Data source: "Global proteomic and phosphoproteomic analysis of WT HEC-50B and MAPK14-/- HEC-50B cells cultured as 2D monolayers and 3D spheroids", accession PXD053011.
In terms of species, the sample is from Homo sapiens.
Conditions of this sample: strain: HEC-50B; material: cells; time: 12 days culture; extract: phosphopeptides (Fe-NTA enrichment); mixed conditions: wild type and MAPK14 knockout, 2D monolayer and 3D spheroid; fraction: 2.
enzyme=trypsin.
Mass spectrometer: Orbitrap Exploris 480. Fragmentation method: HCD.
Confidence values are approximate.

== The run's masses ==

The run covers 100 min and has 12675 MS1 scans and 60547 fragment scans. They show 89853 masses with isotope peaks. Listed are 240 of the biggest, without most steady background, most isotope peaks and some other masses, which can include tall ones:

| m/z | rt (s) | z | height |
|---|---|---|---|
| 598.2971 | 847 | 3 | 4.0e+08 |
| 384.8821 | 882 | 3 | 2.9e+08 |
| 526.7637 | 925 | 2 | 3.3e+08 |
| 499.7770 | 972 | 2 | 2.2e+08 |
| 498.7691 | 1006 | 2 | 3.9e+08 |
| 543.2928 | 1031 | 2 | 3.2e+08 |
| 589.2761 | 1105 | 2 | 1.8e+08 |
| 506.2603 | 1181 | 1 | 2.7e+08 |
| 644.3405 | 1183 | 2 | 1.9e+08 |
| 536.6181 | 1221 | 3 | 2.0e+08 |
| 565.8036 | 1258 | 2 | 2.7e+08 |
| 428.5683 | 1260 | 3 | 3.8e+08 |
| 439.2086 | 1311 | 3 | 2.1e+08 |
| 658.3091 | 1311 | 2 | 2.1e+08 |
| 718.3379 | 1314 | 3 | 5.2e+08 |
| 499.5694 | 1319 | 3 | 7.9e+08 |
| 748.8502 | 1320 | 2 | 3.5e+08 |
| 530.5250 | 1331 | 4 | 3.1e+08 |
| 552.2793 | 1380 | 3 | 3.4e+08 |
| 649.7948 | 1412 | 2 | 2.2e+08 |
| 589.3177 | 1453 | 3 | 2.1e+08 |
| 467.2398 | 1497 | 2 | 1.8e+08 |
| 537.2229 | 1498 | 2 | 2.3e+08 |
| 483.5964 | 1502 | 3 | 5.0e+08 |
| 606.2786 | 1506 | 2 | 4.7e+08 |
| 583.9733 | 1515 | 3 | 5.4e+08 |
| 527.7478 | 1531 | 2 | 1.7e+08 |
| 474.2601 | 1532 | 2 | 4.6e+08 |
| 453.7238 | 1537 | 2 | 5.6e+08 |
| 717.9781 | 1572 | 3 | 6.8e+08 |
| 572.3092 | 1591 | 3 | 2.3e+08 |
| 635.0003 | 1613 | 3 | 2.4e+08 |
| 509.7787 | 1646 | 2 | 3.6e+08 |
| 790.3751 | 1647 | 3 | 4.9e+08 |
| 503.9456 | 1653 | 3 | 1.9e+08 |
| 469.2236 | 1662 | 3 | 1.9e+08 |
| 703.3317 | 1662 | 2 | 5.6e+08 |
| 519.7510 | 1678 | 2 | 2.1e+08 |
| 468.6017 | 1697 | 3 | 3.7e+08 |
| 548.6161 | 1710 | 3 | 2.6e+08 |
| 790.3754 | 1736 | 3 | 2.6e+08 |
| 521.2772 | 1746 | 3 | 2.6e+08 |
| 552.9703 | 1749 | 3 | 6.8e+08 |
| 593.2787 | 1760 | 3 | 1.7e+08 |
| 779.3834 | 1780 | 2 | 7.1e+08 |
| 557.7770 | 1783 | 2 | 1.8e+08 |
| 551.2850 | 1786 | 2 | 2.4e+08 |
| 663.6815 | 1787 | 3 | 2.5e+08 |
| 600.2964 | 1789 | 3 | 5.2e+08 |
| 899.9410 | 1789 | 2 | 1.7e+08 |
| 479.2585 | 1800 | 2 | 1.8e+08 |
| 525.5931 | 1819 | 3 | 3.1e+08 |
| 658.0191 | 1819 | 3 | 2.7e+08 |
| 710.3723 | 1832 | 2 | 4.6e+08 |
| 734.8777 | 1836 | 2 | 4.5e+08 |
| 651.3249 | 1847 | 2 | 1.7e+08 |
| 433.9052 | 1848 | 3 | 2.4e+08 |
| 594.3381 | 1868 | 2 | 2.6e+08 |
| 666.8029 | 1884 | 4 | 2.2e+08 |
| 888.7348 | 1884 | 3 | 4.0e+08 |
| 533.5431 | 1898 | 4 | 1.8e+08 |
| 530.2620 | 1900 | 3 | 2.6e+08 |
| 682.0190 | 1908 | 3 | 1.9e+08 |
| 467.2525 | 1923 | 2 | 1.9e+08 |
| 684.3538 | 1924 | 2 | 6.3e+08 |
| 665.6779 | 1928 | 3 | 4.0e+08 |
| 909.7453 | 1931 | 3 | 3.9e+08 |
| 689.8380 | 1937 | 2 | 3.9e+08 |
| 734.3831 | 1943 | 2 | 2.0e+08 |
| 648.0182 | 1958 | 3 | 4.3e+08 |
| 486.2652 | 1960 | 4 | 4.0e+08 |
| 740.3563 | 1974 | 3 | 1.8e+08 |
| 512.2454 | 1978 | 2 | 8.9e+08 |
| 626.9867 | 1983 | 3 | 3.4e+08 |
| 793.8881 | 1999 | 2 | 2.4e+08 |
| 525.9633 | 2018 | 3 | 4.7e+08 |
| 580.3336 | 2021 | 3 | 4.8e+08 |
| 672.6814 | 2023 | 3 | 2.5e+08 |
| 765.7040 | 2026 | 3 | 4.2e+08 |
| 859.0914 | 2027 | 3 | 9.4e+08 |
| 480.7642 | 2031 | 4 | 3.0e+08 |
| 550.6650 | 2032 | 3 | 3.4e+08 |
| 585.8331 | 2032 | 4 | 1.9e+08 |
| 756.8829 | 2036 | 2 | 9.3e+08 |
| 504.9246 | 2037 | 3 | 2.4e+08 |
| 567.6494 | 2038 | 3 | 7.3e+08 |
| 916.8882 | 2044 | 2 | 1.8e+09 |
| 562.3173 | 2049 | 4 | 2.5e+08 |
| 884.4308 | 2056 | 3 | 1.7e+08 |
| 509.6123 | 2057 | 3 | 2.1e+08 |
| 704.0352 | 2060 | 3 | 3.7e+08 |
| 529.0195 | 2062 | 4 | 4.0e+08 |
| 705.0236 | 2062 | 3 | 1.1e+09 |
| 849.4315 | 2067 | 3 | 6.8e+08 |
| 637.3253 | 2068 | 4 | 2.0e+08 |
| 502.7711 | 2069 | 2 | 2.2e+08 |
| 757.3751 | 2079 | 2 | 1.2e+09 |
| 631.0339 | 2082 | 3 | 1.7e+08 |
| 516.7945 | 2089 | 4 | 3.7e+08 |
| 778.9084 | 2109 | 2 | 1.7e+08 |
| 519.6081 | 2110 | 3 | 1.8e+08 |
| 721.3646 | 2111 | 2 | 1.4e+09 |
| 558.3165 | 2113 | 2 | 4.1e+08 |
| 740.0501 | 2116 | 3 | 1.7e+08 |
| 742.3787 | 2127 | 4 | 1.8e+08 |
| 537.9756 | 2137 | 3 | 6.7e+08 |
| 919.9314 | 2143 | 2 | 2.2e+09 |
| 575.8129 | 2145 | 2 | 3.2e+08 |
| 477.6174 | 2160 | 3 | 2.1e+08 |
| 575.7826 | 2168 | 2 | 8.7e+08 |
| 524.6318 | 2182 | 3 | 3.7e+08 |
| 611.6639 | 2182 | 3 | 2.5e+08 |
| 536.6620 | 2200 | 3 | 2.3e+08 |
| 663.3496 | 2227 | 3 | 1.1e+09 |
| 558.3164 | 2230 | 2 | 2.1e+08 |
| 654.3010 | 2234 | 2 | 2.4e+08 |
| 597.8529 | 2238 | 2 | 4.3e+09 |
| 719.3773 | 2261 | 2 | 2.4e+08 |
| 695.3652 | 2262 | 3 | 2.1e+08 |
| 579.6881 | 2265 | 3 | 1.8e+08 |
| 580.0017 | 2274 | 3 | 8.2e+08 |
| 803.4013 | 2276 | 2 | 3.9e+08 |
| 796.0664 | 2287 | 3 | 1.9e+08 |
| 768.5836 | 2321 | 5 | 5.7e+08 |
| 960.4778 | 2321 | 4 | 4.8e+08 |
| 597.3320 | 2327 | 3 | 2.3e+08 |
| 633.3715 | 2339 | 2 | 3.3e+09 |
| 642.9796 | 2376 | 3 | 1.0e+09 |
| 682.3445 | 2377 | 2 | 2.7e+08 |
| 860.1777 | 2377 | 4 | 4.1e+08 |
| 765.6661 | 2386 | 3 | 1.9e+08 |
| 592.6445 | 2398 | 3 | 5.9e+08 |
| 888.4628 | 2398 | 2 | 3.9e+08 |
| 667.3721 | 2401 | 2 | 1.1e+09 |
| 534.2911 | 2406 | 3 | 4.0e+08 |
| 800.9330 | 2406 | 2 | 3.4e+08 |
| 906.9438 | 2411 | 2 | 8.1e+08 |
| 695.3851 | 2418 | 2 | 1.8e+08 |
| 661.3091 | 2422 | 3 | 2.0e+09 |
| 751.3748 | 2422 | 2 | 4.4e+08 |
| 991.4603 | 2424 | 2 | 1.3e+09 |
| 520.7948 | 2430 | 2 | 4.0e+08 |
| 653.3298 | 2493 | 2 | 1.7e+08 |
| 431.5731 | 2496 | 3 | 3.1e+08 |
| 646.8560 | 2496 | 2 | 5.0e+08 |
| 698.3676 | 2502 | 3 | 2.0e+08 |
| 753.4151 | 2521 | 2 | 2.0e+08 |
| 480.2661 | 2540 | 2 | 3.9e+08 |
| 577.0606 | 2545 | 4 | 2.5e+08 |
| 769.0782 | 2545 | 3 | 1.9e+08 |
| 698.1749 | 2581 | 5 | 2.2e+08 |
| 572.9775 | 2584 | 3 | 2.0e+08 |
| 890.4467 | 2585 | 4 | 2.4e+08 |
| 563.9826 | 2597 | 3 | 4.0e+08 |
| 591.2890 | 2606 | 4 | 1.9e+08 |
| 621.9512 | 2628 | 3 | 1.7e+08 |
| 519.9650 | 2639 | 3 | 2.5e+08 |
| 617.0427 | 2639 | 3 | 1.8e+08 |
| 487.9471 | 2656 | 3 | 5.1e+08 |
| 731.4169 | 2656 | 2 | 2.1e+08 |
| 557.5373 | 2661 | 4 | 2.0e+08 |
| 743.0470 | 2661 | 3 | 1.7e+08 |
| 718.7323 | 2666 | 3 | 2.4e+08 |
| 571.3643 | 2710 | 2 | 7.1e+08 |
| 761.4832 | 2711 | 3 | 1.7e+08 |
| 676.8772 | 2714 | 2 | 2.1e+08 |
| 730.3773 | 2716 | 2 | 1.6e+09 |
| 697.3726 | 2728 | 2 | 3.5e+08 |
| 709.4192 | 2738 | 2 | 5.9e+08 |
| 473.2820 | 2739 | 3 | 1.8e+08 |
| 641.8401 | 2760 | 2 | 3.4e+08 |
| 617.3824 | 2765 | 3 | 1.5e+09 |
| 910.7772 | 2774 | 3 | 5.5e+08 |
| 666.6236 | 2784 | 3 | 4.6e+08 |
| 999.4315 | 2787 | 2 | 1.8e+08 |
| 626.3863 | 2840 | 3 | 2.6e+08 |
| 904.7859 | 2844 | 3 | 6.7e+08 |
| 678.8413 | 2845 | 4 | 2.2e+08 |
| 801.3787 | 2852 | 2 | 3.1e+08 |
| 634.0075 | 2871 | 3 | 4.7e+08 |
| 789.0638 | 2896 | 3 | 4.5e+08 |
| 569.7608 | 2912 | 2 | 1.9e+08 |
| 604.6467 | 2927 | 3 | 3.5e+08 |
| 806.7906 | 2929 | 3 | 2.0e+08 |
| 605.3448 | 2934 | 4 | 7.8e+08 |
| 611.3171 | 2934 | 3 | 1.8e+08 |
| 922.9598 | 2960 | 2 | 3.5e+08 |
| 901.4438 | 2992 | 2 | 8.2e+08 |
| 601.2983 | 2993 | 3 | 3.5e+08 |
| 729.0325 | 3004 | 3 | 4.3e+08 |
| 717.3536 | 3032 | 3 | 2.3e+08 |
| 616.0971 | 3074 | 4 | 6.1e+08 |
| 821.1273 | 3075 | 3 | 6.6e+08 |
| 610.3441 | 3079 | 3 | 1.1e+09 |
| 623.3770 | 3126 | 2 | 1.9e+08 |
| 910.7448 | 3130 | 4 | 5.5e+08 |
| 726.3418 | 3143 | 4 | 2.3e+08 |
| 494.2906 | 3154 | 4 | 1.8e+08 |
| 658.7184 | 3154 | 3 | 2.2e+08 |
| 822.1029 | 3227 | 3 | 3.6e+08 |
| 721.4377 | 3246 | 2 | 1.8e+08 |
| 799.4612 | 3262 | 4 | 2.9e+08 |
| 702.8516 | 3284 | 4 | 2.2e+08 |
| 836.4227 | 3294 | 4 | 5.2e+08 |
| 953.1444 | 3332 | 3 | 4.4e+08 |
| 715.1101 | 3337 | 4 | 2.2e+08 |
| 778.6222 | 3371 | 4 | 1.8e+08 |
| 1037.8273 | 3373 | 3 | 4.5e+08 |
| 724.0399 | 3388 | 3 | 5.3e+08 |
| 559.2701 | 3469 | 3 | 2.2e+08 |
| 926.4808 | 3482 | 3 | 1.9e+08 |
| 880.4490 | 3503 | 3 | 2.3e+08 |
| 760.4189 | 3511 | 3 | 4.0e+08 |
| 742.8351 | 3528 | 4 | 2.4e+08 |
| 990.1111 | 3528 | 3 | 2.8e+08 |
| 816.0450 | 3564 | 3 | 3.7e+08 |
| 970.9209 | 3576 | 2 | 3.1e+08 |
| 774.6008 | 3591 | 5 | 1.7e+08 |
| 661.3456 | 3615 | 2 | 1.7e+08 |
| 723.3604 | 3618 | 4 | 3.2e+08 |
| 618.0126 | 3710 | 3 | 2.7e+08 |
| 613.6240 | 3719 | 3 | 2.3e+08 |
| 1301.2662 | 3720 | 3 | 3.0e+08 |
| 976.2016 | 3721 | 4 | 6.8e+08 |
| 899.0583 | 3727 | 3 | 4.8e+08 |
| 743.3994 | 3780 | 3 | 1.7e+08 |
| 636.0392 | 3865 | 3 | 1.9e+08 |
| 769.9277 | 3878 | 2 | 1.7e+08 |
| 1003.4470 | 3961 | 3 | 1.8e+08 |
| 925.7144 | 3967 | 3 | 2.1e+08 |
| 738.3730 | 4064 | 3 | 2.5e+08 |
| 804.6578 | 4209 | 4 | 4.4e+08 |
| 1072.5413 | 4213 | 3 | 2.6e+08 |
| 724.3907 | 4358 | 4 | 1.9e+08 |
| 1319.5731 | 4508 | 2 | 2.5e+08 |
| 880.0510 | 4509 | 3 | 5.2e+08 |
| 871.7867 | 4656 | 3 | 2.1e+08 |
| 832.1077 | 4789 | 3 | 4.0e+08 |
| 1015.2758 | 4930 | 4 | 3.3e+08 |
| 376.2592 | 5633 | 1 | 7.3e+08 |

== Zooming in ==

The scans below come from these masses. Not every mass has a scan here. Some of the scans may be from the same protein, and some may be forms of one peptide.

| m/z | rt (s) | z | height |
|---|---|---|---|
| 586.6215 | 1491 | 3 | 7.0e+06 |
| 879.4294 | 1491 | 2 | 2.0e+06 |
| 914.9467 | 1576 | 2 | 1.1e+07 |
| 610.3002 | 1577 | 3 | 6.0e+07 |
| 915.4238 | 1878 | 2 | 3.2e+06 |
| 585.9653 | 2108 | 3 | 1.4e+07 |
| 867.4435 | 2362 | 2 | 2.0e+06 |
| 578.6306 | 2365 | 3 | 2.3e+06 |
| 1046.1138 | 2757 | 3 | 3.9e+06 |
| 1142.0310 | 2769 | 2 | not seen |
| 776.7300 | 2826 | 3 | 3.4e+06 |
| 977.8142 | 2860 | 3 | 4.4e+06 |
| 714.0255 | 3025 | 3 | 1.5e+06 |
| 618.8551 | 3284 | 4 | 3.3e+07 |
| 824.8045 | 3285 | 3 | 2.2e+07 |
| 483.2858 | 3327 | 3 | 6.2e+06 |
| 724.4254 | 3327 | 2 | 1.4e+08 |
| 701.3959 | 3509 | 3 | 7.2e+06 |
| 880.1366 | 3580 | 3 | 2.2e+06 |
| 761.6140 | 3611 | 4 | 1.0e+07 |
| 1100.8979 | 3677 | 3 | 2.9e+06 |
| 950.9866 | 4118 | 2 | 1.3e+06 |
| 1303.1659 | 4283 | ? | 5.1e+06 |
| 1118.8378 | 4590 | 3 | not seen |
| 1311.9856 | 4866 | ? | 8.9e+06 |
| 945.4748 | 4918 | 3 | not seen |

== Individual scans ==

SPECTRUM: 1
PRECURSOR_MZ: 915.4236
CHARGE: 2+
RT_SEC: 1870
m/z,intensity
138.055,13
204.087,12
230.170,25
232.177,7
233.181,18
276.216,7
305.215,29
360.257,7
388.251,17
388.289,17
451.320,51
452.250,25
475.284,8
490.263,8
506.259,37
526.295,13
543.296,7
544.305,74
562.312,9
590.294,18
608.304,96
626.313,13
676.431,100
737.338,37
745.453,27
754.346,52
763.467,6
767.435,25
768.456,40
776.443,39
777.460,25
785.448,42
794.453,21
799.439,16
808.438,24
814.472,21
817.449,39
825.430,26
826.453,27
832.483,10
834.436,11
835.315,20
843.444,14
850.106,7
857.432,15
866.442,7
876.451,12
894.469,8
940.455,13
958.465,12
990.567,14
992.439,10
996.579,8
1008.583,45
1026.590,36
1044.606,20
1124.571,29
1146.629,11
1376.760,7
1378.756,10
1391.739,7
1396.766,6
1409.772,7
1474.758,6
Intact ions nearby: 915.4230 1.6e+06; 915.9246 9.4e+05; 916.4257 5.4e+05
Peak annotations: 305.215 = whole tag, 451.320 = y1, 452.250 = b1, 475.284 = b2-CH4SO, 608.304 = b3-H3PO4, 676.431 = y3, 745.453 = y4-H3PO4, 832.483 = y5-H3PO4, 866.442 = parent-H3PO4++, 1026.590 = y7-H3PO4, 1124.571 = y7
Best candidate: (+304.21)-M(+15.99)SS(+79.97)PPSS(+79.97)PQK(+304.21) (65%); else (+304.21)-M(+15.99)SS(+79.97)PPS(+79.97)SPQK(+304.21) (25%); else (+304.21)-M(+15.99)S(+79.97)SPPSS(+79.97)PQK(+304.21) (5%)
These differ only in where the modification sits.
From: Fibronectin type-III domain-containing protein 3A (FNDC3A, Q9Y2H6)

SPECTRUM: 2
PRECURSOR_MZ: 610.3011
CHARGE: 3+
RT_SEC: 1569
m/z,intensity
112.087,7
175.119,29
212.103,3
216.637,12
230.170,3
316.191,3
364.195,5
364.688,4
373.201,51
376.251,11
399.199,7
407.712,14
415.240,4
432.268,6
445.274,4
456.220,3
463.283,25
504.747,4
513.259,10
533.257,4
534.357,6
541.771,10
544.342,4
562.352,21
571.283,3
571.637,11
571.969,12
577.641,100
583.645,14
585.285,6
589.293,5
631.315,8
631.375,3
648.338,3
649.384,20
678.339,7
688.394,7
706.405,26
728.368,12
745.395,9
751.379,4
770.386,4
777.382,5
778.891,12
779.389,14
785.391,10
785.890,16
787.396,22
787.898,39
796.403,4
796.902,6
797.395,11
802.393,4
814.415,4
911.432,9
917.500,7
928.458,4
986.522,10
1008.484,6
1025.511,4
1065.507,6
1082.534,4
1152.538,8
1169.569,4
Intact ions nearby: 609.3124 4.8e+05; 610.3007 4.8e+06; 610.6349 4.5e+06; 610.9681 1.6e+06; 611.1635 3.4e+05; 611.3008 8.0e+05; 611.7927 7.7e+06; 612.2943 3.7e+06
Peak annotations: 112.087 = imm(R-NH3), 175.119 = y1, 212.103 = internal PN, 216.637 = y3++, 364.195 = y6-H2O++, 364.688 = y6-NH3++, 373.201 = y6++, 376.251 = b1, 407.712 = y7-H3PO4++, 415.240 = y3-NH3, 432.268 = y3, 445.274 = b2-H2O, 463.283 = b2, 513.259 = y9-H3PO4++, 534.357 = a3, 541.771 = y10-H3PO4++, 544.342 = b3-H2O, 562.352 = b3, 571.283 = internal PSETR, 577.641 = parent-H3PO4+++, 585.285 = y11-H3PO4++, 631.315 = y5-NH3, 631.375 = b4-H2O, 648.338 = y5, 649.384 = b4, 678.339 = y13-H3PO4++, 688.394 = b5-H2O, 706.405 = b5, 728.368 = y6-NH3, 745.395 = y6, 814.415 = y7-H3PO4, 917.500 = b7, 928.458 = y8-H3PO4, 986.522 = b8-H3PO4, 1025.511 = y9-H3PO4, 1082.534 = y10-H3PO4, 1169.569 = y11-H3PO4
Best candidate: (+304.21)-ASVSGPNS(+79.97)PSETRR (99%)
From: E3 ubiquitin-protein ligase Midline-1 (MID1, O15344)

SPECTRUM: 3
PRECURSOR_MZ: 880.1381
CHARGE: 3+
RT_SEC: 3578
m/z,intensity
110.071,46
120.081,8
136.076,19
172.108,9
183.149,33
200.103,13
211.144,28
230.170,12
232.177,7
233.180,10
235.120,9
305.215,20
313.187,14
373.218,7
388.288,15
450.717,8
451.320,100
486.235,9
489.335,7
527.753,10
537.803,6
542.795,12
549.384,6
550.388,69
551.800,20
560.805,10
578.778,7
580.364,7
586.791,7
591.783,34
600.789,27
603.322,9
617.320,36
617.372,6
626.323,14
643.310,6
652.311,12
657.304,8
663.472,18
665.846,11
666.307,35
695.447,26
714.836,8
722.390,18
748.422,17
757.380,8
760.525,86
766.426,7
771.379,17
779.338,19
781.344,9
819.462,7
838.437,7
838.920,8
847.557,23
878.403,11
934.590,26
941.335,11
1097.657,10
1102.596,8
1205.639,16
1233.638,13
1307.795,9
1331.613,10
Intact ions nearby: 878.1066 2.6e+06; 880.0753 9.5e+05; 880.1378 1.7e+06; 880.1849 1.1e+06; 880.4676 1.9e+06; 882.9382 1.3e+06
Peak annotations: 136.076 = imm(Y), 183.149 = internal PL-CO, 211.144 = internal PL, 305.215 = whole tag, 373.218 = b4-H3PO4++, 450.717 = b5++, 451.320 = y1, 486.235 = b6++, 527.753 = b7-H2O++, 550.388 = y2, 551.800 = b8-H3PO4++, 591.783 = b8-H2O++, 600.789 = b8++, 617.320 = b9-H3PO4++, 617.372 = b3-H3PO4, 657.304 = b9-H2O++, 663.472 = y3, 665.846 = b10-H3PO4++, 666.307 = b9++, 714.836 = b10++, 722.390 = b11-H3PO4++, 760.525 = y4, 771.379 = b11++, 847.557 = y5, 934.590 = y6, 1097.657 = y7, 1102.596 = b8-H3PO4, 1233.638 = b9-H3PO4, 1307.795 = y9, 1331.613 = b9
Best candidate: (+304.21)-RSS(+79.97)QGATQMPLYSSPIVK(+304.21) (55%); else (+304.21)-RS(+79.97)SQGATQMPLYSSPIVK(+304.21) (40%)
These differ only in where the modification sits.
From: Hormone-sensitive lipase (LIPE, Q05469)

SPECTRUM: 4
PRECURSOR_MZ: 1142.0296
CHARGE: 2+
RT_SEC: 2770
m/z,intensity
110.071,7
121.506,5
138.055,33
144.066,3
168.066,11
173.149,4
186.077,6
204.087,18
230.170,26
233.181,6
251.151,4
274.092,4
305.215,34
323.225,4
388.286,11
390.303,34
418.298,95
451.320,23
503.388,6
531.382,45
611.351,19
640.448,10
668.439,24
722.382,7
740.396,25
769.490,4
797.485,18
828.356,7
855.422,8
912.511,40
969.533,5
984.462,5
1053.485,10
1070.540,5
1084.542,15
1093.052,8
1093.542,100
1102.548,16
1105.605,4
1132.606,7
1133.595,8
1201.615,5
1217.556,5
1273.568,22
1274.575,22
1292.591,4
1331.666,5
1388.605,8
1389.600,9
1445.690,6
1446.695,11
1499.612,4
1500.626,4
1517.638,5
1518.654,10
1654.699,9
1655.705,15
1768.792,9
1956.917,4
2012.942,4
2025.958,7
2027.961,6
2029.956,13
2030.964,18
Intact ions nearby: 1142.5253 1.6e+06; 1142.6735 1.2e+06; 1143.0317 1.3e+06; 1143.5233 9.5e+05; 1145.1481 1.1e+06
Peak annotations: 110.071 = imm(H), 251.151 = internal IH, 305.215 = whole tag, 390.303 = a1, 418.298 = b1, 451.320 = y1, 503.388 = a2, 531.382 = b2, 611.351 = y2, 640.448 = a3, 668.439 = b3, 722.382 = y3-H2O, 740.396 = y3, 769.490 = a4, 797.485 = b4, 855.422 = y4, 912.511 = b5, 969.533 = b6, 984.462 = y5, 1053.485 = y6-H3PO4, 1132.606 = b7, 1201.615 = b8-H3PO4, 1273.568 = y8-H3PO4, 1274.575 = y8-H3PO4 isotope, 1388.605 = y9-H3PO4, 1389.600 = y9-H3PO4 isotope, 1445.690 = b10-H3PO4, 1517.638 = y10-H3PO4, 1654.699 = b11-H2O, 1655.705 = b11-H2O isotope
Best candidate: (+304.21)-IIHEDGYS(+79.97)EDEC(+57.02)K(+304.21) (99%)
From: Guanine nucleotide-binding protein G(i) subunit alpha-3 (GNAI3, P08754)

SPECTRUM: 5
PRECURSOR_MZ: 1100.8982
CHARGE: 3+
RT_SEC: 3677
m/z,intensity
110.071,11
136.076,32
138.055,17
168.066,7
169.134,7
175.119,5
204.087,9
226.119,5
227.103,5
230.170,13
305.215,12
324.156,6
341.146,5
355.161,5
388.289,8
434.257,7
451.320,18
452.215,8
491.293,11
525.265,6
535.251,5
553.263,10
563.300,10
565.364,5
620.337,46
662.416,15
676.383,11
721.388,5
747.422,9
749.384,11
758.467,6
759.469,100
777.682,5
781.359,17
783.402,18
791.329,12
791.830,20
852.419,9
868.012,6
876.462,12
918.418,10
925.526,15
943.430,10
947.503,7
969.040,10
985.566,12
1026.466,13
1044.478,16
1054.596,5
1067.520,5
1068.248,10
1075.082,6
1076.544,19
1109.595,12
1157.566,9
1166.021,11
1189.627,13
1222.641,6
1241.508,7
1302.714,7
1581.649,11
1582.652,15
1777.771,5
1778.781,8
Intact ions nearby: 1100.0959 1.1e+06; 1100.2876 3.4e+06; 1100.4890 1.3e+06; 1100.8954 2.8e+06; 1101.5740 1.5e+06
Peak annotations: 227.103 = internal PE, 305.215 = whole tag, 324.156 = internal PEP, 434.257 = b1, 451.320 = y1, 535.251 = internal PEPPN, 563.300 = b2, 565.364 = y2, 662.416 = y3, 676.383 = b3, 747.422 = b4, 759.469 = y4, 868.012 = b10++, 876.462 = b5, 925.526 = b11++, 947.503 = b6, 969.040 = b12++, 985.566 = y6, 1054.596 = y7-H3PO4, 1068.248 = parent-H3PO4+++, 1075.082 = b14++, 1076.544 = b7, 1109.595 = b15-H3PO4++, 1189.627 = b8, 1222.641 = b17-H3PO4++, 1302.714 = b9
Best candidate: (+304.21)-EELAEAEIIK(+304.21)DSPDS(+79.97)PEPPNK(+304.21) (90%)
From: Integrator complex subunit 13 (INTS13, Q9NVM9)

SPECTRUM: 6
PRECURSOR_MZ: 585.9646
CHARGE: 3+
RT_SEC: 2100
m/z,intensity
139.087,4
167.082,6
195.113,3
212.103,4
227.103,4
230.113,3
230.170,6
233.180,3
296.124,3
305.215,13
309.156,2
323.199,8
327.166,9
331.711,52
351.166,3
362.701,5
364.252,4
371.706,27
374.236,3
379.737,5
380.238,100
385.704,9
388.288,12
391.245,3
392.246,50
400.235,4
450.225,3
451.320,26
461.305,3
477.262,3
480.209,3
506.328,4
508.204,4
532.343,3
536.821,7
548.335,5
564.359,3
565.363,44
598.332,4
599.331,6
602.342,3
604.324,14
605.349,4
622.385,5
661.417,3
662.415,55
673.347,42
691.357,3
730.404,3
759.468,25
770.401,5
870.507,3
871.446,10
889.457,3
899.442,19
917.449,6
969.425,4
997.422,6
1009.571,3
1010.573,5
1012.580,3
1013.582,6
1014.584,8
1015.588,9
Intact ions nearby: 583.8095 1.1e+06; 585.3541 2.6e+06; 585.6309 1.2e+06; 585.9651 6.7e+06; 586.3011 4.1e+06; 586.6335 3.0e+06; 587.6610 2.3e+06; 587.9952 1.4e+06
Against scan 5, the neutral mass is about 1544.80 Da lighter. Recurring here: scan 5's y1, y2, y3 and y4.
Peak annotations: 195.113 = internal PP, 212.103 = internal PN, 227.103 = internal PE, 305.215 = whole tag, 309.156 = internal PPN, 323.199 = y3-NH3++, 331.711 = y3++, 364.252 = a1, 380.238 = y4++, 392.246 = b1, 451.320 = y1, 461.305 = a2, 548.335 = y2-NH3, 565.363 = y2, 604.324 = b3, 662.415 = y3, 673.347 = b4-H3PO4, 759.468 = y4, 770.401 = b5-H3PO4, 870.507 = y5-H2O, 899.442 = b6-H3PO4, 969.425 = a6, 997.422 = b6
Best candidate: (+304.21)-SPDS(+79.97)PEPPNK(+304.21) (99%)
From: Integrator complex subunit 13 (INTS13, Q9NVM9)

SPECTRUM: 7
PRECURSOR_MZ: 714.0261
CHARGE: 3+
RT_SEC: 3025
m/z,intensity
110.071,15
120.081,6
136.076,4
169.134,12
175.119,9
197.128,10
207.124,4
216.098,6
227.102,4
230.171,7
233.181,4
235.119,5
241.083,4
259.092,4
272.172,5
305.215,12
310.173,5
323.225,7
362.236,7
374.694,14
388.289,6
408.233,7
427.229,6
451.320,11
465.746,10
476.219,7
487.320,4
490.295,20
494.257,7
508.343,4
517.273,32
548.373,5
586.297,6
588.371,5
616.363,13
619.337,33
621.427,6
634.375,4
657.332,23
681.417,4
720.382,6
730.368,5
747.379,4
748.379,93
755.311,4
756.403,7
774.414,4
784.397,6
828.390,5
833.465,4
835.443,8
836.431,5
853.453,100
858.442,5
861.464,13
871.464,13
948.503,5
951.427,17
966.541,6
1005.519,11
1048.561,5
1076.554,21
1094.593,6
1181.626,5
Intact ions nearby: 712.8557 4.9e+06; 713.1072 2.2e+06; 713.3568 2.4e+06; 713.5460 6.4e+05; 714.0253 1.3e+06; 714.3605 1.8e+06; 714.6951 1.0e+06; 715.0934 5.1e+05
Peak annotations: 169.134 = internal PV-CO, 175.119 = y1, 197.128 = internal PV, 216.098 = internal SGA, 241.083 = internal EE-H2O, 259.092 = internal EE, 305.215 = whole tag, 362.236 = b1, 427.229 = y9-H3PO4++, 476.219 = y9++, 490.295 = b2, 517.273 = y5, 586.297 = y6-H3PO4, 619.337 = b3, 657.332 = y7-H3PO4, 720.382 = a4, 730.368 = b4-H2O, 748.379 = b4, 755.311 = y7, 756.403 = y8-H3PO4, 833.465 = a5, 853.453 = y9-H3PO4, 861.464 = b5, 948.503 = b6, 951.427 = y9, 966.541 = y10-H3PO4, 1005.519 = b7, 1048.561 = a8, 1076.554 = b8, 1094.593 = y12-H3PO4, 1181.626 = y13-H3PO4
Best candidate: (+304.21)-GQEEISGALPVAS(+79.97)PASSR (98%)
From: Methionine synthase reductase (MTRR, Q9UBK8)

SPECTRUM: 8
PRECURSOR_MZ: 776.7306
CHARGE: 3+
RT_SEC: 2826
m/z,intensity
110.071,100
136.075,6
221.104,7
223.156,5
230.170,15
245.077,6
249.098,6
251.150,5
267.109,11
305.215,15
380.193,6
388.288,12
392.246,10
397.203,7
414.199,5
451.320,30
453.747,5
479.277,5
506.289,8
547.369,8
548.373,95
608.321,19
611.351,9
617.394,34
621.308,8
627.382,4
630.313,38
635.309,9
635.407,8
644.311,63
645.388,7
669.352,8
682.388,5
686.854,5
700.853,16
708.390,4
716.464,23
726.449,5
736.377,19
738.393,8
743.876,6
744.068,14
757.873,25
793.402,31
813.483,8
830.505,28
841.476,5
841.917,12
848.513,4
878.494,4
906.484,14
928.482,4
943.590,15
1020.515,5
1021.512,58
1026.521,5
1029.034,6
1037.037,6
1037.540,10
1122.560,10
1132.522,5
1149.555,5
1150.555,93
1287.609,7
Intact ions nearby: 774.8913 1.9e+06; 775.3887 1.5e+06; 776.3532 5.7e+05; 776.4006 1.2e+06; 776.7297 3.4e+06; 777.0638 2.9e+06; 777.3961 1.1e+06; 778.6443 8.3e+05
Peak annotations: 110.071 = imm(H), 223.156 = internal HI-CO, 245.077 = internal DE, 249.098 = internal EH-H2O, 251.150 = internal HI, 267.109 = internal EH, 305.215 = whole tag, 380.193 = internal EHI, 392.246 = b1, 414.199 = internal QGLD, 451.320 = y1, 479.277 = b2, 548.373 = y2, 608.321 = b3, 617.394 = y3-H3PO4, 635.309 = b9-H2O++, 644.311 = b9++, 700.853 = b10++, 716.464 = y4-H3PO4, 736.377 = b4, 744.068 = parent-H3PO4+++, 757.873 = b11++, 793.402 = b5, 830.505 = y5-H3PO4, 841.917 = b13-H3PO4++, 878.494 = a6, 906.484 = b6, 928.482 = y5, 943.590 = y6-H3PO4, 1021.512 = b7, 1122.560 = a8, 1150.555 = b8, 1287.609 = b9
Best candidate: (+304.21)-SSEQGLDEHINVS(+79.97)PK(+304.21) (99%)
From: Sciellin (SCEL, O95171)

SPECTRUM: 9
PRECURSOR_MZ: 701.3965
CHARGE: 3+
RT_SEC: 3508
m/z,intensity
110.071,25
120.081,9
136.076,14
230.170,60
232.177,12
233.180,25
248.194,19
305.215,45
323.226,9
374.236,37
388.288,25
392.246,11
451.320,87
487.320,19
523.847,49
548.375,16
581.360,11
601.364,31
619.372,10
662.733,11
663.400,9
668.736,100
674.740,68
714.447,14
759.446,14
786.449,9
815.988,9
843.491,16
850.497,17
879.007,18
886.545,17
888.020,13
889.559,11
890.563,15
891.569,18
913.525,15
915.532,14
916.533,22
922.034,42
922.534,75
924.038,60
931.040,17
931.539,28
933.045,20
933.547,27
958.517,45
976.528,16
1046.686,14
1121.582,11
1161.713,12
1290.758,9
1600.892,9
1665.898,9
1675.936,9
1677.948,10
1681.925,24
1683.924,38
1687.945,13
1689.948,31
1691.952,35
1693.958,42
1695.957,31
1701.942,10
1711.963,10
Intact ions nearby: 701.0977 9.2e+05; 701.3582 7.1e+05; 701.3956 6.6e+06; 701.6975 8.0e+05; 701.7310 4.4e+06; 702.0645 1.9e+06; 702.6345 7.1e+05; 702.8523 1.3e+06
Peak annotations: 136.076 = imm(Y), 305.215 = whole tag, 451.320 = y1, 487.320 = b2-H3PO4, 523.847 = y3++, 581.360 = y4++, 601.364 = b3-H3PO4, 668.736 = parent-H3PO4+++, 714.447 = b4-H3PO4, 759.446 = y7++, 815.988 = y8++, 843.491 = b5-H3PO4, 958.517 = b6-H3PO4, 1046.686 = y3, 1121.582 = b7-H3PO4, 1161.713 = y4, 1290.758 = y5
Best candidate: (+304.21)-S(+79.97)LNLEDYK(+304.21)K(+304.21) (99%)
From: RNA polymerase-associated protein RTF1 homolog (RTF1, Q92541)

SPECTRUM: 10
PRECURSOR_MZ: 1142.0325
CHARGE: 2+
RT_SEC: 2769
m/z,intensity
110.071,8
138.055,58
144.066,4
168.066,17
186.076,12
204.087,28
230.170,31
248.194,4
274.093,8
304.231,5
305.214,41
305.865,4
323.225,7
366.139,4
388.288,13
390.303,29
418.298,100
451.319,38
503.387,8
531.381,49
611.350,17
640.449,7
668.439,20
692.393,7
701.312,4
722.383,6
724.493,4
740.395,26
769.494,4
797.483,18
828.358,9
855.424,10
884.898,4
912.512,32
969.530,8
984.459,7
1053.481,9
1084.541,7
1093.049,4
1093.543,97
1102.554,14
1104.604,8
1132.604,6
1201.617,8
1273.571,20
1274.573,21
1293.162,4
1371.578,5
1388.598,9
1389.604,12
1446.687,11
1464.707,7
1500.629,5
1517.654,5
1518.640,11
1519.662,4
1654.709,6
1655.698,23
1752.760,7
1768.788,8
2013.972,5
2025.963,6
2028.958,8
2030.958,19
Same precursor as scan 4 and at about the same time. Recurring here: that scan's b5, b6, b7, y1, y2, y3, y4 and y5.
Peak annotations: 110.071 = imm(H), 305.214 = whole tag, 390.303 = a1, 418.298 = b1, 451.319 = y1, 503.387 = a2, 531.381 = b2, 611.350 = y2, 640.449 = a3, 668.439 = b3, 722.383 = y3-H2O, 740.395 = y3, 797.483 = b4, 855.424 = y4, 912.512 = b5, 969.530 = b6, 984.459 = y5, 1053.481 = y6-H3PO4, 1093.049 = parent-H3PO4++, 1104.604 = a7, 1132.604 = b7, 1201.617 = b8-H3PO4, 1273.571 = y8-H3PO4, 1274.573 = y8-H3PO4 isotope, 1388.598 = y9-H3PO4, 1389.604 = y9-H3PO4 isotope, 1654.709 = b11-H2O
Best candidate: (+304.21)-IIHEDGYS(+79.97)EDEC(+57.02)K(+304.21) (99%)
From: Guanine nucleotide-binding protein G(i) subunit alpha-3 (GNAI3, P08754)

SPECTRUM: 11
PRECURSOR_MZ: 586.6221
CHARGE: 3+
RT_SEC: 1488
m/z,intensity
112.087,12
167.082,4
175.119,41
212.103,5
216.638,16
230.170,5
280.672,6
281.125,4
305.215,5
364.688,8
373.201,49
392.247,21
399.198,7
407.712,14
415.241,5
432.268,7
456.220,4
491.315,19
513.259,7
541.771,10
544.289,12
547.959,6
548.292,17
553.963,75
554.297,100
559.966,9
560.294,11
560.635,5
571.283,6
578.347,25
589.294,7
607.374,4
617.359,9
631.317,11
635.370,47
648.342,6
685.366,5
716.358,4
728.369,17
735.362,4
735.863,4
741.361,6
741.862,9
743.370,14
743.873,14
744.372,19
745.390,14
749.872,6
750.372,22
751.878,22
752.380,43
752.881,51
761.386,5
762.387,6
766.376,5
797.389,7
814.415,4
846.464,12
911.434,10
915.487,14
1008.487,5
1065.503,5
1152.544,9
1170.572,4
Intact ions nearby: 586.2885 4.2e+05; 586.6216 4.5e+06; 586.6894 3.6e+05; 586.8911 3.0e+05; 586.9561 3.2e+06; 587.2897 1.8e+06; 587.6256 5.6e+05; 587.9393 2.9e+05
Compared with scan 2, the neutral mass is about 71.04 Da lighter. Shared peaks include scan 2's y1, y3, y3++, y5, y6 and y6++. Shifted by that mass: scan 2's b2 to 392.247 (b1 here), b3 to 491.315 (b2 here), b4 to 578.347 (b3 here), b5 to 635.370 (b4 here), b7 to 846.464 (b6 here).
Peak annotations: 112.087 = imm(R-NH3), 175.119 = y1, 212.103 = internal PN, 216.638 = y3++, 305.215 = whole tag, 364.688 = y6-NH3++, 373.201 = y6++, 392.247 = b1, 407.712 = y7-H3PO4++, 415.241 = y3-NH3, 432.268 = y3, 491.315 = b2, 513.259 = y9-H3PO4++, 541.771 = y10-H3PO4++, 544.289 = y4-NH3, 553.963 = parent-H3PO4+++, 554.297 = parent-H3PO4+++ isotope, 571.283 = internal PSETR, 578.347 = b3, 607.374 = a4, 617.359 = b4-H2O, 631.317 = y5-NH3, 635.370 = b4, 648.342 = y5, 728.369 = y6-NH3, 745.390 = y6, 814.415 = y7-H3PO4, 846.464 = b6, 915.487 = b7-H3PO4
Best candidate: (+304.21)-SVSGPNS(+79.97)PSETRR (99%)
From: E3 ubiquitin-protein ligase Midline-1 (MID1, O15344)

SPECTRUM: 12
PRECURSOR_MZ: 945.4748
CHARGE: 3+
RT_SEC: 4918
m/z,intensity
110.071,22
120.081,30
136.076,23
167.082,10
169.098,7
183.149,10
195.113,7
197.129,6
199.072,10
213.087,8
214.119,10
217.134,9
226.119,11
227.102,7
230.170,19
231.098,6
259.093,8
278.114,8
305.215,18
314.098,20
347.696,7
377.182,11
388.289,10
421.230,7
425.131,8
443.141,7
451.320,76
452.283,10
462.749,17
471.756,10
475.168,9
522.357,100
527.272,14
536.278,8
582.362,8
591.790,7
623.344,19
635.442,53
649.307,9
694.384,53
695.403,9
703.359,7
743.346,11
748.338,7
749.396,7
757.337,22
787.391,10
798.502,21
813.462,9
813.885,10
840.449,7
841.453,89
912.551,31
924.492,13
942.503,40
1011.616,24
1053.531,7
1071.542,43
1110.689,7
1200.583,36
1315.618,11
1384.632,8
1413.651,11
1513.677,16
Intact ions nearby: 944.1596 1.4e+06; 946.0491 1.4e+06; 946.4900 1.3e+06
Peak annotations: 120.081 = imm(F), 136.076 = imm(Y), 213.087 = internal TE-H2O, 214.119 = internal VN, 231.098 = internal TE, 259.093 = internal EE, 278.114 = internal NY, 305.215 = whole tag, 377.182 = internal VNY, 451.320 = y1, 452.283 = b1, 475.168 = internal TEED, 522.357 = y2, 623.344 = b3, 635.442 = y3, 694.384 = b4, 798.502 = y4, 813.462 = a5, 841.453 = b5, 912.551 = y5, 924.492 = b6-H2O, 942.503 = b6, 1011.616 = y6, 1053.531 = b7-H2O, 1071.542 = b7, 1110.689 = y7, 1200.583 = b8, 1315.618 = b9, 1384.632 = b10-H3PO4, 1513.677 = b11-H3PO4
Best candidate: (+304.21)-FGNAFTEEDS(+79.97)ELVVNYIAK(+304.21) (99%)
From: Tyrosine-protein kinase Mer (MERTK, Q12866)

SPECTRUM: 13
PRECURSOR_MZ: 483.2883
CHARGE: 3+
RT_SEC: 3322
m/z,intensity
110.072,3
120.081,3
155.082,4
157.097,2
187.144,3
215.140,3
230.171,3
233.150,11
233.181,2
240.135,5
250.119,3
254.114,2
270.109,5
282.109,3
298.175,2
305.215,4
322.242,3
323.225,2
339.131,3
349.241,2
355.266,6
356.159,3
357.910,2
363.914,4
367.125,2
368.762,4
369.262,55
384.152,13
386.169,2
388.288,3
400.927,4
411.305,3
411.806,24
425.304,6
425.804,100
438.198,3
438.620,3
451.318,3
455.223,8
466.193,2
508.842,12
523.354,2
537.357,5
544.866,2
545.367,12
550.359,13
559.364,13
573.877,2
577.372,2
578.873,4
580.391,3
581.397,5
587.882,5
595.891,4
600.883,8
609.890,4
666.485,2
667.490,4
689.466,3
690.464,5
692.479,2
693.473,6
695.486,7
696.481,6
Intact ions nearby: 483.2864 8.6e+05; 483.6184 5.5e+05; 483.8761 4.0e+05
Peak annotations: 215.140 = y2-H2O, 233.150 = y2, 305.215 = whole tag, 369.262 = b1++, 425.804 = b2++, 508.842 = b4-H3PO4++, 559.364 = b5-H3PO4++, 609.890 = b6-H3PO4++
Best candidate: (+304.21)-K(+304.21)LPS(+79.97)TTL (85%)
From: Ribosomal protein S6 kinase alpha-1 (RPS6KA1, Q15418)

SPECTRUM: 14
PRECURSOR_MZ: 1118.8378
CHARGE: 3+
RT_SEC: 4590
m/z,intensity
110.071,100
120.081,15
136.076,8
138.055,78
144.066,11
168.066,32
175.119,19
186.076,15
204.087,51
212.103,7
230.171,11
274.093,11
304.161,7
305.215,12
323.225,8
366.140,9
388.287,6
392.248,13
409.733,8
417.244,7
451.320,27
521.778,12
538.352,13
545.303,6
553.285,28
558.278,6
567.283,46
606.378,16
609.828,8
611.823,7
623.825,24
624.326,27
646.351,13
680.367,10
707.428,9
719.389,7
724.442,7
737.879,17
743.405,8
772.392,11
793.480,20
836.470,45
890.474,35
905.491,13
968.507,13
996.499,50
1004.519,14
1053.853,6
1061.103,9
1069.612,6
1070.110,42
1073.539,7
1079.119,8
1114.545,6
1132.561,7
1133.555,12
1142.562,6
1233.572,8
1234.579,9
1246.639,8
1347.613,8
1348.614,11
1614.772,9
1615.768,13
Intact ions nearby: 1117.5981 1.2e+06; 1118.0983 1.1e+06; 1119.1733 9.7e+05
Peak annotations: 110.071 = imm(H), 120.081 = imm(F), 175.119 = y1, 212.103 = internal NP, 304.161 = y2, 305.215 = whole tag, 392.248 = b1, 417.244 = y3, 545.303 = y4, 558.278 = b7-H2O++, 567.283 = b7++, 606.378 = b3, 623.825 = b8++, 624.326 = b8++ isotope, 646.351 = y5, 680.367 = b9++, 707.428 = b4, 737.879 = b10++, 772.392 = b11-H3PO4++, 836.470 = b5, 890.474 = y7, 968.507 = a6, 996.499 = b6, 1004.519 = y8, 1073.539 = y9-H3PO4, 1133.555 = b7, 1233.572 = y10-H3PO4, 1234.579 = y10-H3PO4 isotope, 1246.639 = b8, 1347.613 = y11-H3PO4, 1348.614 = y11-H3PO4 isotope, 1614.772 = y14-H3PO4, 1615.768 = y14-H3PO4 isotope
Best candidate: (+304.21)-SLTTEC(+57.02)HLLDS(+79.97)PGLNC(+57.02)S(+79.97)NPFTQLER via the M+1 peak (99%)
From: Disks large-associated protein 5 (DLGAP5, Q15398)

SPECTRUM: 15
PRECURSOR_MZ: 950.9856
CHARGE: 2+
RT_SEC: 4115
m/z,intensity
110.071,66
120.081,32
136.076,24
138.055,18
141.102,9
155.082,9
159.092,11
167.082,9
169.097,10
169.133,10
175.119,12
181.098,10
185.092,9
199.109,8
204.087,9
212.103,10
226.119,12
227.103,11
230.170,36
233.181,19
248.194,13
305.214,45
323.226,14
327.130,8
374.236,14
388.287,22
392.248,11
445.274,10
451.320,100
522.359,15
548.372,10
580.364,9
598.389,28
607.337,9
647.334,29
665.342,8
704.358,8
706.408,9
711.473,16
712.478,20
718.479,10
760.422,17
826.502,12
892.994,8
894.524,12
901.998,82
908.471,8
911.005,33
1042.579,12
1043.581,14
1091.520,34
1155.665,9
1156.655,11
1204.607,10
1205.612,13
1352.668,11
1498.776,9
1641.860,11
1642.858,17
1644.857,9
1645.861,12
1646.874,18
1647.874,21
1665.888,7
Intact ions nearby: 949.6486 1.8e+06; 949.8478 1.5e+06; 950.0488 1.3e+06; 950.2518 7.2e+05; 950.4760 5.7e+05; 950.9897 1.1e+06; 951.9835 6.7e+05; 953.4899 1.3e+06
Peak annotations: 120.081 = imm(F), 305.214 = whole tag, 392.248 = b1, 445.274 = b2-H2O, 451.320 = y1, 598.389 = y2, 647.334 = b4-H3PO4, 711.473 = y3, 712.478 = y3 isotope, 760.422 = b5-H3PO4, 826.502 = y4, 1042.579 = y6, 1043.581 = y6 isotope, 1091.520 = b8-H3PO4, 1155.665 = y7, 1204.607 = b9-H3PO4, 1205.612 = b9-H3PO4 isotope
Best candidate: (+304.21)-SAS(+79.97)DLSEDLFK(+304.21) via the M+1 peak (60%); else (+304.21)-S(+79.97)ASDLSEDLFK(+304.21) via the M+1 peak (35%)
These differ only in where the modification sits.
From: RNA polymerase-associated protein RTF1 homolog (RTF1, Q92541)

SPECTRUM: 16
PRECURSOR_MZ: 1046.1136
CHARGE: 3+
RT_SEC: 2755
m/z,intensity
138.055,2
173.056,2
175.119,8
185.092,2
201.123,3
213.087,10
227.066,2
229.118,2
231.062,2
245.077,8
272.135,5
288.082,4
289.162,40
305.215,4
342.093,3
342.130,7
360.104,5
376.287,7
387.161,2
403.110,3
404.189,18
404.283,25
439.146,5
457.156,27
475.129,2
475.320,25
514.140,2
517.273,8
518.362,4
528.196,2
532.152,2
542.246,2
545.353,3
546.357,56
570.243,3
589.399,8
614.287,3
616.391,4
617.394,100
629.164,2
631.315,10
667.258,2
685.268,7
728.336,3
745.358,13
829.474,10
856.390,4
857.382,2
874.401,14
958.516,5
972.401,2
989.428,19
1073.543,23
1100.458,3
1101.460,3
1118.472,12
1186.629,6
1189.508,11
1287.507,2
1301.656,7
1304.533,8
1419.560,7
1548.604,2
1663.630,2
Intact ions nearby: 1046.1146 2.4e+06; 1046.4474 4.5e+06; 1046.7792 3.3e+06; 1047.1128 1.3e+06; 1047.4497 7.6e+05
Peak annotations: 173.056 = internal DG, 175.119 = y1, 185.092 = internal PD-CO, 201.123 = internal DL-CO, 213.087 = internal PD, 227.066 = internal DE-H2O, 229.118 = internal DL, 231.062 = internal DD, 245.077 = internal DE, 272.135 = y2-NH3, 288.082 = internal DGD, 289.162 = y2, 305.215 = whole tag, 342.093 = internal DED-H2O, 342.130 = internal PDE, 360.104 = internal DED, 376.287 = a1, 387.161 = y3-NH3, 403.110 = internal DGDD, 404.189 = y3, 404.283 = b1, 457.156 = internal PDED, 475.129 = internal DDED, 475.320 = b2, 517.273 = y4, 518.362 = a3, 546.357 = b3, 570.243 = internal PDEDL, 589.399 = a4, 614.287 = y5-NH3, 617.394 = b4, 631.315 = y5, 685.268 = internal PDEDLD, 728.336 = y6-NH3, 745.358 = y6, 829.474 = b6, 856.390 = y7-H2O, 857.382 = y7-NH3, 874.401 = y7, 958.516 = b7, 972.401 = y8-NH3, 989.428 = y8, 1073.543 = b8, 1100.458 = y9-H2O, 1101.460 = y9-H2O isotope, 1118.472 = y9, 1186.629 = b9, 1189.508 = y10, 1287.507 = y11-NH3, 1301.656 = b10, 1304.533 = y11, 1419.560 = y12, 1548.604 = y13, 1663.630 = y14
Best candidate: (+304.21)-VAAAPDEDLDGDDEDDAEDENNIDNR (99%)
From: EKC/KEOPS complex subunit GON7 (GON7, Q9BXV9)

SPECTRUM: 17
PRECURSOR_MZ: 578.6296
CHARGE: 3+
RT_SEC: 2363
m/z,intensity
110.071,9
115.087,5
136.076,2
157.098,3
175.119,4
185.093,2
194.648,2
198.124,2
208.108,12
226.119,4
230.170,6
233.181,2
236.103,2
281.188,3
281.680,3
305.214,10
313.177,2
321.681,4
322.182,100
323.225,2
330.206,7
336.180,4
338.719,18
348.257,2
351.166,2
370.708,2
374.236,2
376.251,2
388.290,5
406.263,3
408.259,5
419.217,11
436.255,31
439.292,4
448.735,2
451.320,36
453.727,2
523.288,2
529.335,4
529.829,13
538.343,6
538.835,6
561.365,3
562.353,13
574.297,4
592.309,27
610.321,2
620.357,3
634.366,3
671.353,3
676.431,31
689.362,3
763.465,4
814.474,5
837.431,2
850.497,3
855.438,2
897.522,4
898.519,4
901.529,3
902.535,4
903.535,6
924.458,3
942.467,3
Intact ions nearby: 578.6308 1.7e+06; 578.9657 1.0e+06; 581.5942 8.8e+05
Peak annotations: 281.680 = y2-NH3++, 305.214 = whole tag, 330.206 = y3-NH3++, 338.719 = y3++, 408.259 = a1, 436.255 = b1, 451.320 = y1, 523.288 = b2, 561.365 = y2-H2O, 562.353 = y2-NH3, 592.309 = b3-H3PO4, 676.431 = y3, 689.362 = b4-H3PO4, 763.465 = y4, 850.497 = y5
Best candidate: (+304.21)-MSS(+79.97)PPSSPQK(+304.21) (85%); else (+304.21)-MSSPPS(+79.97)SPQK(+304.21) (10%)
These differ only in where the modification sits.
From: Fibronectin type-III domain-containing protein 3A (FNDC3A, Q9Y2H6)

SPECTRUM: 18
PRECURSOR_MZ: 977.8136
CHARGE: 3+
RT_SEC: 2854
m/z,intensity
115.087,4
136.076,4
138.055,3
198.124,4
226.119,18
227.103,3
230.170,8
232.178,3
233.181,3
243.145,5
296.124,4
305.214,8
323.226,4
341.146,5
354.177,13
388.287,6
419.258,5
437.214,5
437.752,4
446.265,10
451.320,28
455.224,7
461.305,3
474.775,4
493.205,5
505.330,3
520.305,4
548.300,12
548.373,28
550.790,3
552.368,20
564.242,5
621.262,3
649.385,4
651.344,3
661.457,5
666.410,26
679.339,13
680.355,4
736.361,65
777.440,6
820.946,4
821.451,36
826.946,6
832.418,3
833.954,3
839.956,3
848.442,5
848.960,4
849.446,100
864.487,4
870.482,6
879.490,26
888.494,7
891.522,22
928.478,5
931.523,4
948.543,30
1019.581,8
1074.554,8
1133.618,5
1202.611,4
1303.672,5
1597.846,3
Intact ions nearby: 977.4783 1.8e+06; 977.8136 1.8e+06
Peak annotations: 198.124 = internal PQ-CO, 226.119 = internal PQ, 227.103 = internal PE, 305.214 = whole tag, 341.146 = internal PEN, 354.177 = internal PQQ, 419.258 = b1, 437.752 = y5-NH3++, 446.265 = y5++, 451.320 = y1, 455.224 = internal PQQT, 474.775 = y6++, 520.305 = a2, 548.300 = b2, 552.368 = y2, 649.385 = y3-NH3, 651.344 = a3, 666.410 = y3, 679.339 = b3, 736.361 = b4, 777.440 = y4-NH3, 821.451 = a5, 832.418 = b5-NH3, 849.446 = b5, 891.522 = y5, 931.523 = y6-NH3, 948.543 = y6, 1019.581 = y7, 1074.554 = b7, 1133.618 = y8, 1202.611 = b8, 1303.672 = b9
Best candidate: (+304.21)-NEMGIPQQTTS(+79.97)PENAGPQNTK(+304.21) via the M+1 peak (85%); else (+304.21)-NEMGIPQQTT(+79.97)SPENAGPQNTK(+304.21) via the M+1 peak (10%)
These differ only in where the modification sits.
From: Disks large-associated protein 5 (DLGAP5, Q15398)

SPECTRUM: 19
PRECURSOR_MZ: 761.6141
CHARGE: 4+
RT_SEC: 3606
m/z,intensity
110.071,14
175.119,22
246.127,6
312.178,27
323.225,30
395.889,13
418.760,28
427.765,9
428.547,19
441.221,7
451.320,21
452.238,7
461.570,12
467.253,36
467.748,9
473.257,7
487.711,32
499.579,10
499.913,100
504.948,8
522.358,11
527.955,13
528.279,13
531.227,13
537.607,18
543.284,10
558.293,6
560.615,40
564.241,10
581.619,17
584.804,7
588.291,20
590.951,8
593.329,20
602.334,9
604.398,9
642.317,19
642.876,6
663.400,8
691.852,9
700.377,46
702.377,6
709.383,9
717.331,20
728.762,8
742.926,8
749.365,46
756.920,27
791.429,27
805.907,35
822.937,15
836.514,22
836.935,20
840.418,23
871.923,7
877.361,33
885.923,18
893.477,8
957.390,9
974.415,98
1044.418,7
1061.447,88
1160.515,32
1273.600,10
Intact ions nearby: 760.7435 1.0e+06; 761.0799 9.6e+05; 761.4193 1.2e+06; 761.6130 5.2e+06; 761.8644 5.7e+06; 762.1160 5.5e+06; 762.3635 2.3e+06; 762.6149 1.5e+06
Peak annotations: -
Best candidate: none found

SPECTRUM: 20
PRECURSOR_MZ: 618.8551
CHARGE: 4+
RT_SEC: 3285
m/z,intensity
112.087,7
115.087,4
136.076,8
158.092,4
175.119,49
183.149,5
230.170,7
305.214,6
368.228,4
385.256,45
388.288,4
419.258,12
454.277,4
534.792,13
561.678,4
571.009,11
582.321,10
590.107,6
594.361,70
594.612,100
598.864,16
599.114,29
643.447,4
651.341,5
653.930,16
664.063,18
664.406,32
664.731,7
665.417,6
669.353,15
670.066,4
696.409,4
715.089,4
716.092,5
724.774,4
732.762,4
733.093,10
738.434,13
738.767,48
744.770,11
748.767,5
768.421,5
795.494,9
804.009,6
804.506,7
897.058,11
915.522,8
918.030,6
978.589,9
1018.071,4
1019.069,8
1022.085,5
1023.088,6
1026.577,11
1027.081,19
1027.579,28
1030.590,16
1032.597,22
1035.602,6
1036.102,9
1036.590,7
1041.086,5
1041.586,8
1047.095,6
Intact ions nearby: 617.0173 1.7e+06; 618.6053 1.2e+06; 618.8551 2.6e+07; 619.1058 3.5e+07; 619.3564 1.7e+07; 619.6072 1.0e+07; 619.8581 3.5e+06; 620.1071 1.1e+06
Peak annotations: 112.087 = imm(R-NH3), 136.076 = imm(Y), 158.092 = y1-NH3, 175.119 = y1, 305.214 = whole tag, 368.228 = y3-NH3, 385.256 = y3, 419.258 = b1, 454.277 = y4-H3PO4, 534.792 = b7++, 571.009 = b10+++, 582.321 = b2, 594.361 = parent-H3PO4++++, 594.612 = parent-H3PO4++++ isotope, 643.447 = internal PLK(+304.21), 651.341 = b3-H2O, 653.930 = y9-H3PO4++, 669.353 = b3, 768.421 = b4, 804.009 = y12-H3PO4++, 804.506 = y12-H3PO4++ isotope, 897.058 = y14-H3PO4++, 978.589 = y15-H3PO4++, 1019.069 = y15-NH3++, 1027.579 = y15++
Best candidate: (+304.21)-NYSVGSRPLK(+304.21)PLS(+79.97)PLR (99%)
From: 6-phosphofructo-2-kinase/fructose-2,6-bisphosphatase 2 (PFKFB2, O60825)

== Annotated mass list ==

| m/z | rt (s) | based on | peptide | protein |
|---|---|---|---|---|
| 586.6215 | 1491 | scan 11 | (+304.21)-SVSGPNS(+79.97)PSETRR | MID1 |
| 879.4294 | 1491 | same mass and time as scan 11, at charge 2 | (+304.21)-SVSGPNS(+79.97)PSETRR | MID1 |
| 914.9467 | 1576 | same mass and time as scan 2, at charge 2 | (+304.21)-ASVSGPNS(+79.97)PSETRR | MID1 |
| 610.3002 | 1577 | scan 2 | (+304.21)-ASVSGPNS(+79.97)PSETRR | MID1 |
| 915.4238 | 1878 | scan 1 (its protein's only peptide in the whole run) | (+304.21)-M(+15.99)SS(+79.97)PPSS(+79.97)PQK(+304.21) (site uncertain) | FNDC3A (rests on one peptide) |
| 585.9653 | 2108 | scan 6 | (+304.21)-SPDS(+79.97)PEPPNK(+304.21) | INTS13 |
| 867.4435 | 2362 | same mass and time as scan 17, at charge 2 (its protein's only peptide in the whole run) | (+304.21)-MSS(+79.97)PPSSPQK(+304.21) (site uncertain) | FNDC3A (rests on one peptide) |
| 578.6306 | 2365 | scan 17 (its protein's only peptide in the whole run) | (+304.21)-MSS(+79.97)PPSSPQK(+304.21) (site uncertain) | FNDC3A (rests on one peptide) |
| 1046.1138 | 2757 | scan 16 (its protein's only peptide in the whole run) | (+304.21)-VAAAPDEDLDGDDEDDAEDENNIDNR | GON7 (rests on one peptide) |
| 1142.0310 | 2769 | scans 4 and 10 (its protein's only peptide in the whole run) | (+304.21)-IIHEDGYS(+79.97)EDEC(+57.02)K(+304.21) | GNAI3 (rests on one peptide) |
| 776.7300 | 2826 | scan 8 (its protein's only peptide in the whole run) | (+304.21)-SSEQGLDEHINVS(+79.97)PK(+304.21) | SCEL (rests on one peptide) |
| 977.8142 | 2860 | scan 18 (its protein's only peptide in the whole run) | (+304.21)-NEMGIPQQTTS(+79.97)PENAGPQNTK(+304.21) via the M+1 peak (site uncertain) | DLGAP5 (rests on one peptide) |
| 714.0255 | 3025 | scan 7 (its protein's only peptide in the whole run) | (+304.21)-GQEEISGALPVAS(+79.97)PASSR | MTRR (rests on one peptide) |
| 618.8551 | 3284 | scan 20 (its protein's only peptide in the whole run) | (+304.21)-NYSVGSRPLK(+304.21)PLS(+79.97)PLR | PFKFB2 (rests on one peptide) |
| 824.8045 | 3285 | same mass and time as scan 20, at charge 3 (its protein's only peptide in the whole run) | (+304.21)-NYSVGSRPLK(+304.21)PLS(+79.97)PLR | PFKFB2 (rests on one peptide) |
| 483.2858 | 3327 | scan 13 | (+304.21)-K(+304.21)LPS(+79.97)TTL | RPS6KA1 |
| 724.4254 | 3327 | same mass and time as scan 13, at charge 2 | (+304.21)-K(+304.21)LPS(+79.97)TTL | RPS6KA1 |
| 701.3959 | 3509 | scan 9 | (+304.21)-S(+79.97)LNLEDYK(+304.21)K(+304.21) | RTF1 |
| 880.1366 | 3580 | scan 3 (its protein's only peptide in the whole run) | (+304.21)-RSS(+79.97)QGATQMPLYSSPIVK(+304.21) (site uncertain) | LIPE (rests on one peptide) |
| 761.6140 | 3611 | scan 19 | unknown | - |
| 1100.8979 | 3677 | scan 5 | (+304.21)-EELAEAEIIK(+304.21)DSPDS(+79.97)PEPPNK(+304.21) | INTS13 |
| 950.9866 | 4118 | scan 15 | (+304.21)-SAS(+79.97)DLSEDLFK(+304.21) via the M+1 peak (site uncertain) | RTF1 |
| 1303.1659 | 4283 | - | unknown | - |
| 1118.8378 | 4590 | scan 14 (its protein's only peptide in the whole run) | (+304.21)-SLTTEC(+57.02)HLLDS(+79.97)PGLNC(+57.02)S(+79.97)NPFTQLER via the M+1 peak | DLGAP5 (rests on one peptide) |
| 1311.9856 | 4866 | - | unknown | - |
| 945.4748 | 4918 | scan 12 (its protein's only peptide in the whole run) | (+304.21)-FGNAFTEEDS(+79.97)ELVVNYIAK(+304.21) | MERTK (rests on one peptide) |

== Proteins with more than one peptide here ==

- Scans 2 and 11: 2 peptides of E3 ubiquitin-protein ligase Midline-1 (MID1, O15344). These scans cover residues 89-102 of its 667 residues.
- Scans 5 and 6: 2 peptides of Integrator complex subunit 13 (INTS13, Q9NVM9). These scans cover residues 612-632 of its 706 residues.
- Scans 9 and 15: 2 peptides of RNA polymerase-associated protein RTF1 homolog (RTF1, Q92541). These scans cover residues 650-660 and 697-705 of its 710 residues.
- Scans 14 and 18: 2 peptides of Disks large-associated protein 5 (DLGAP5, Q15398). These scans cover residues 652-672 and 796-820 of its 846 residues.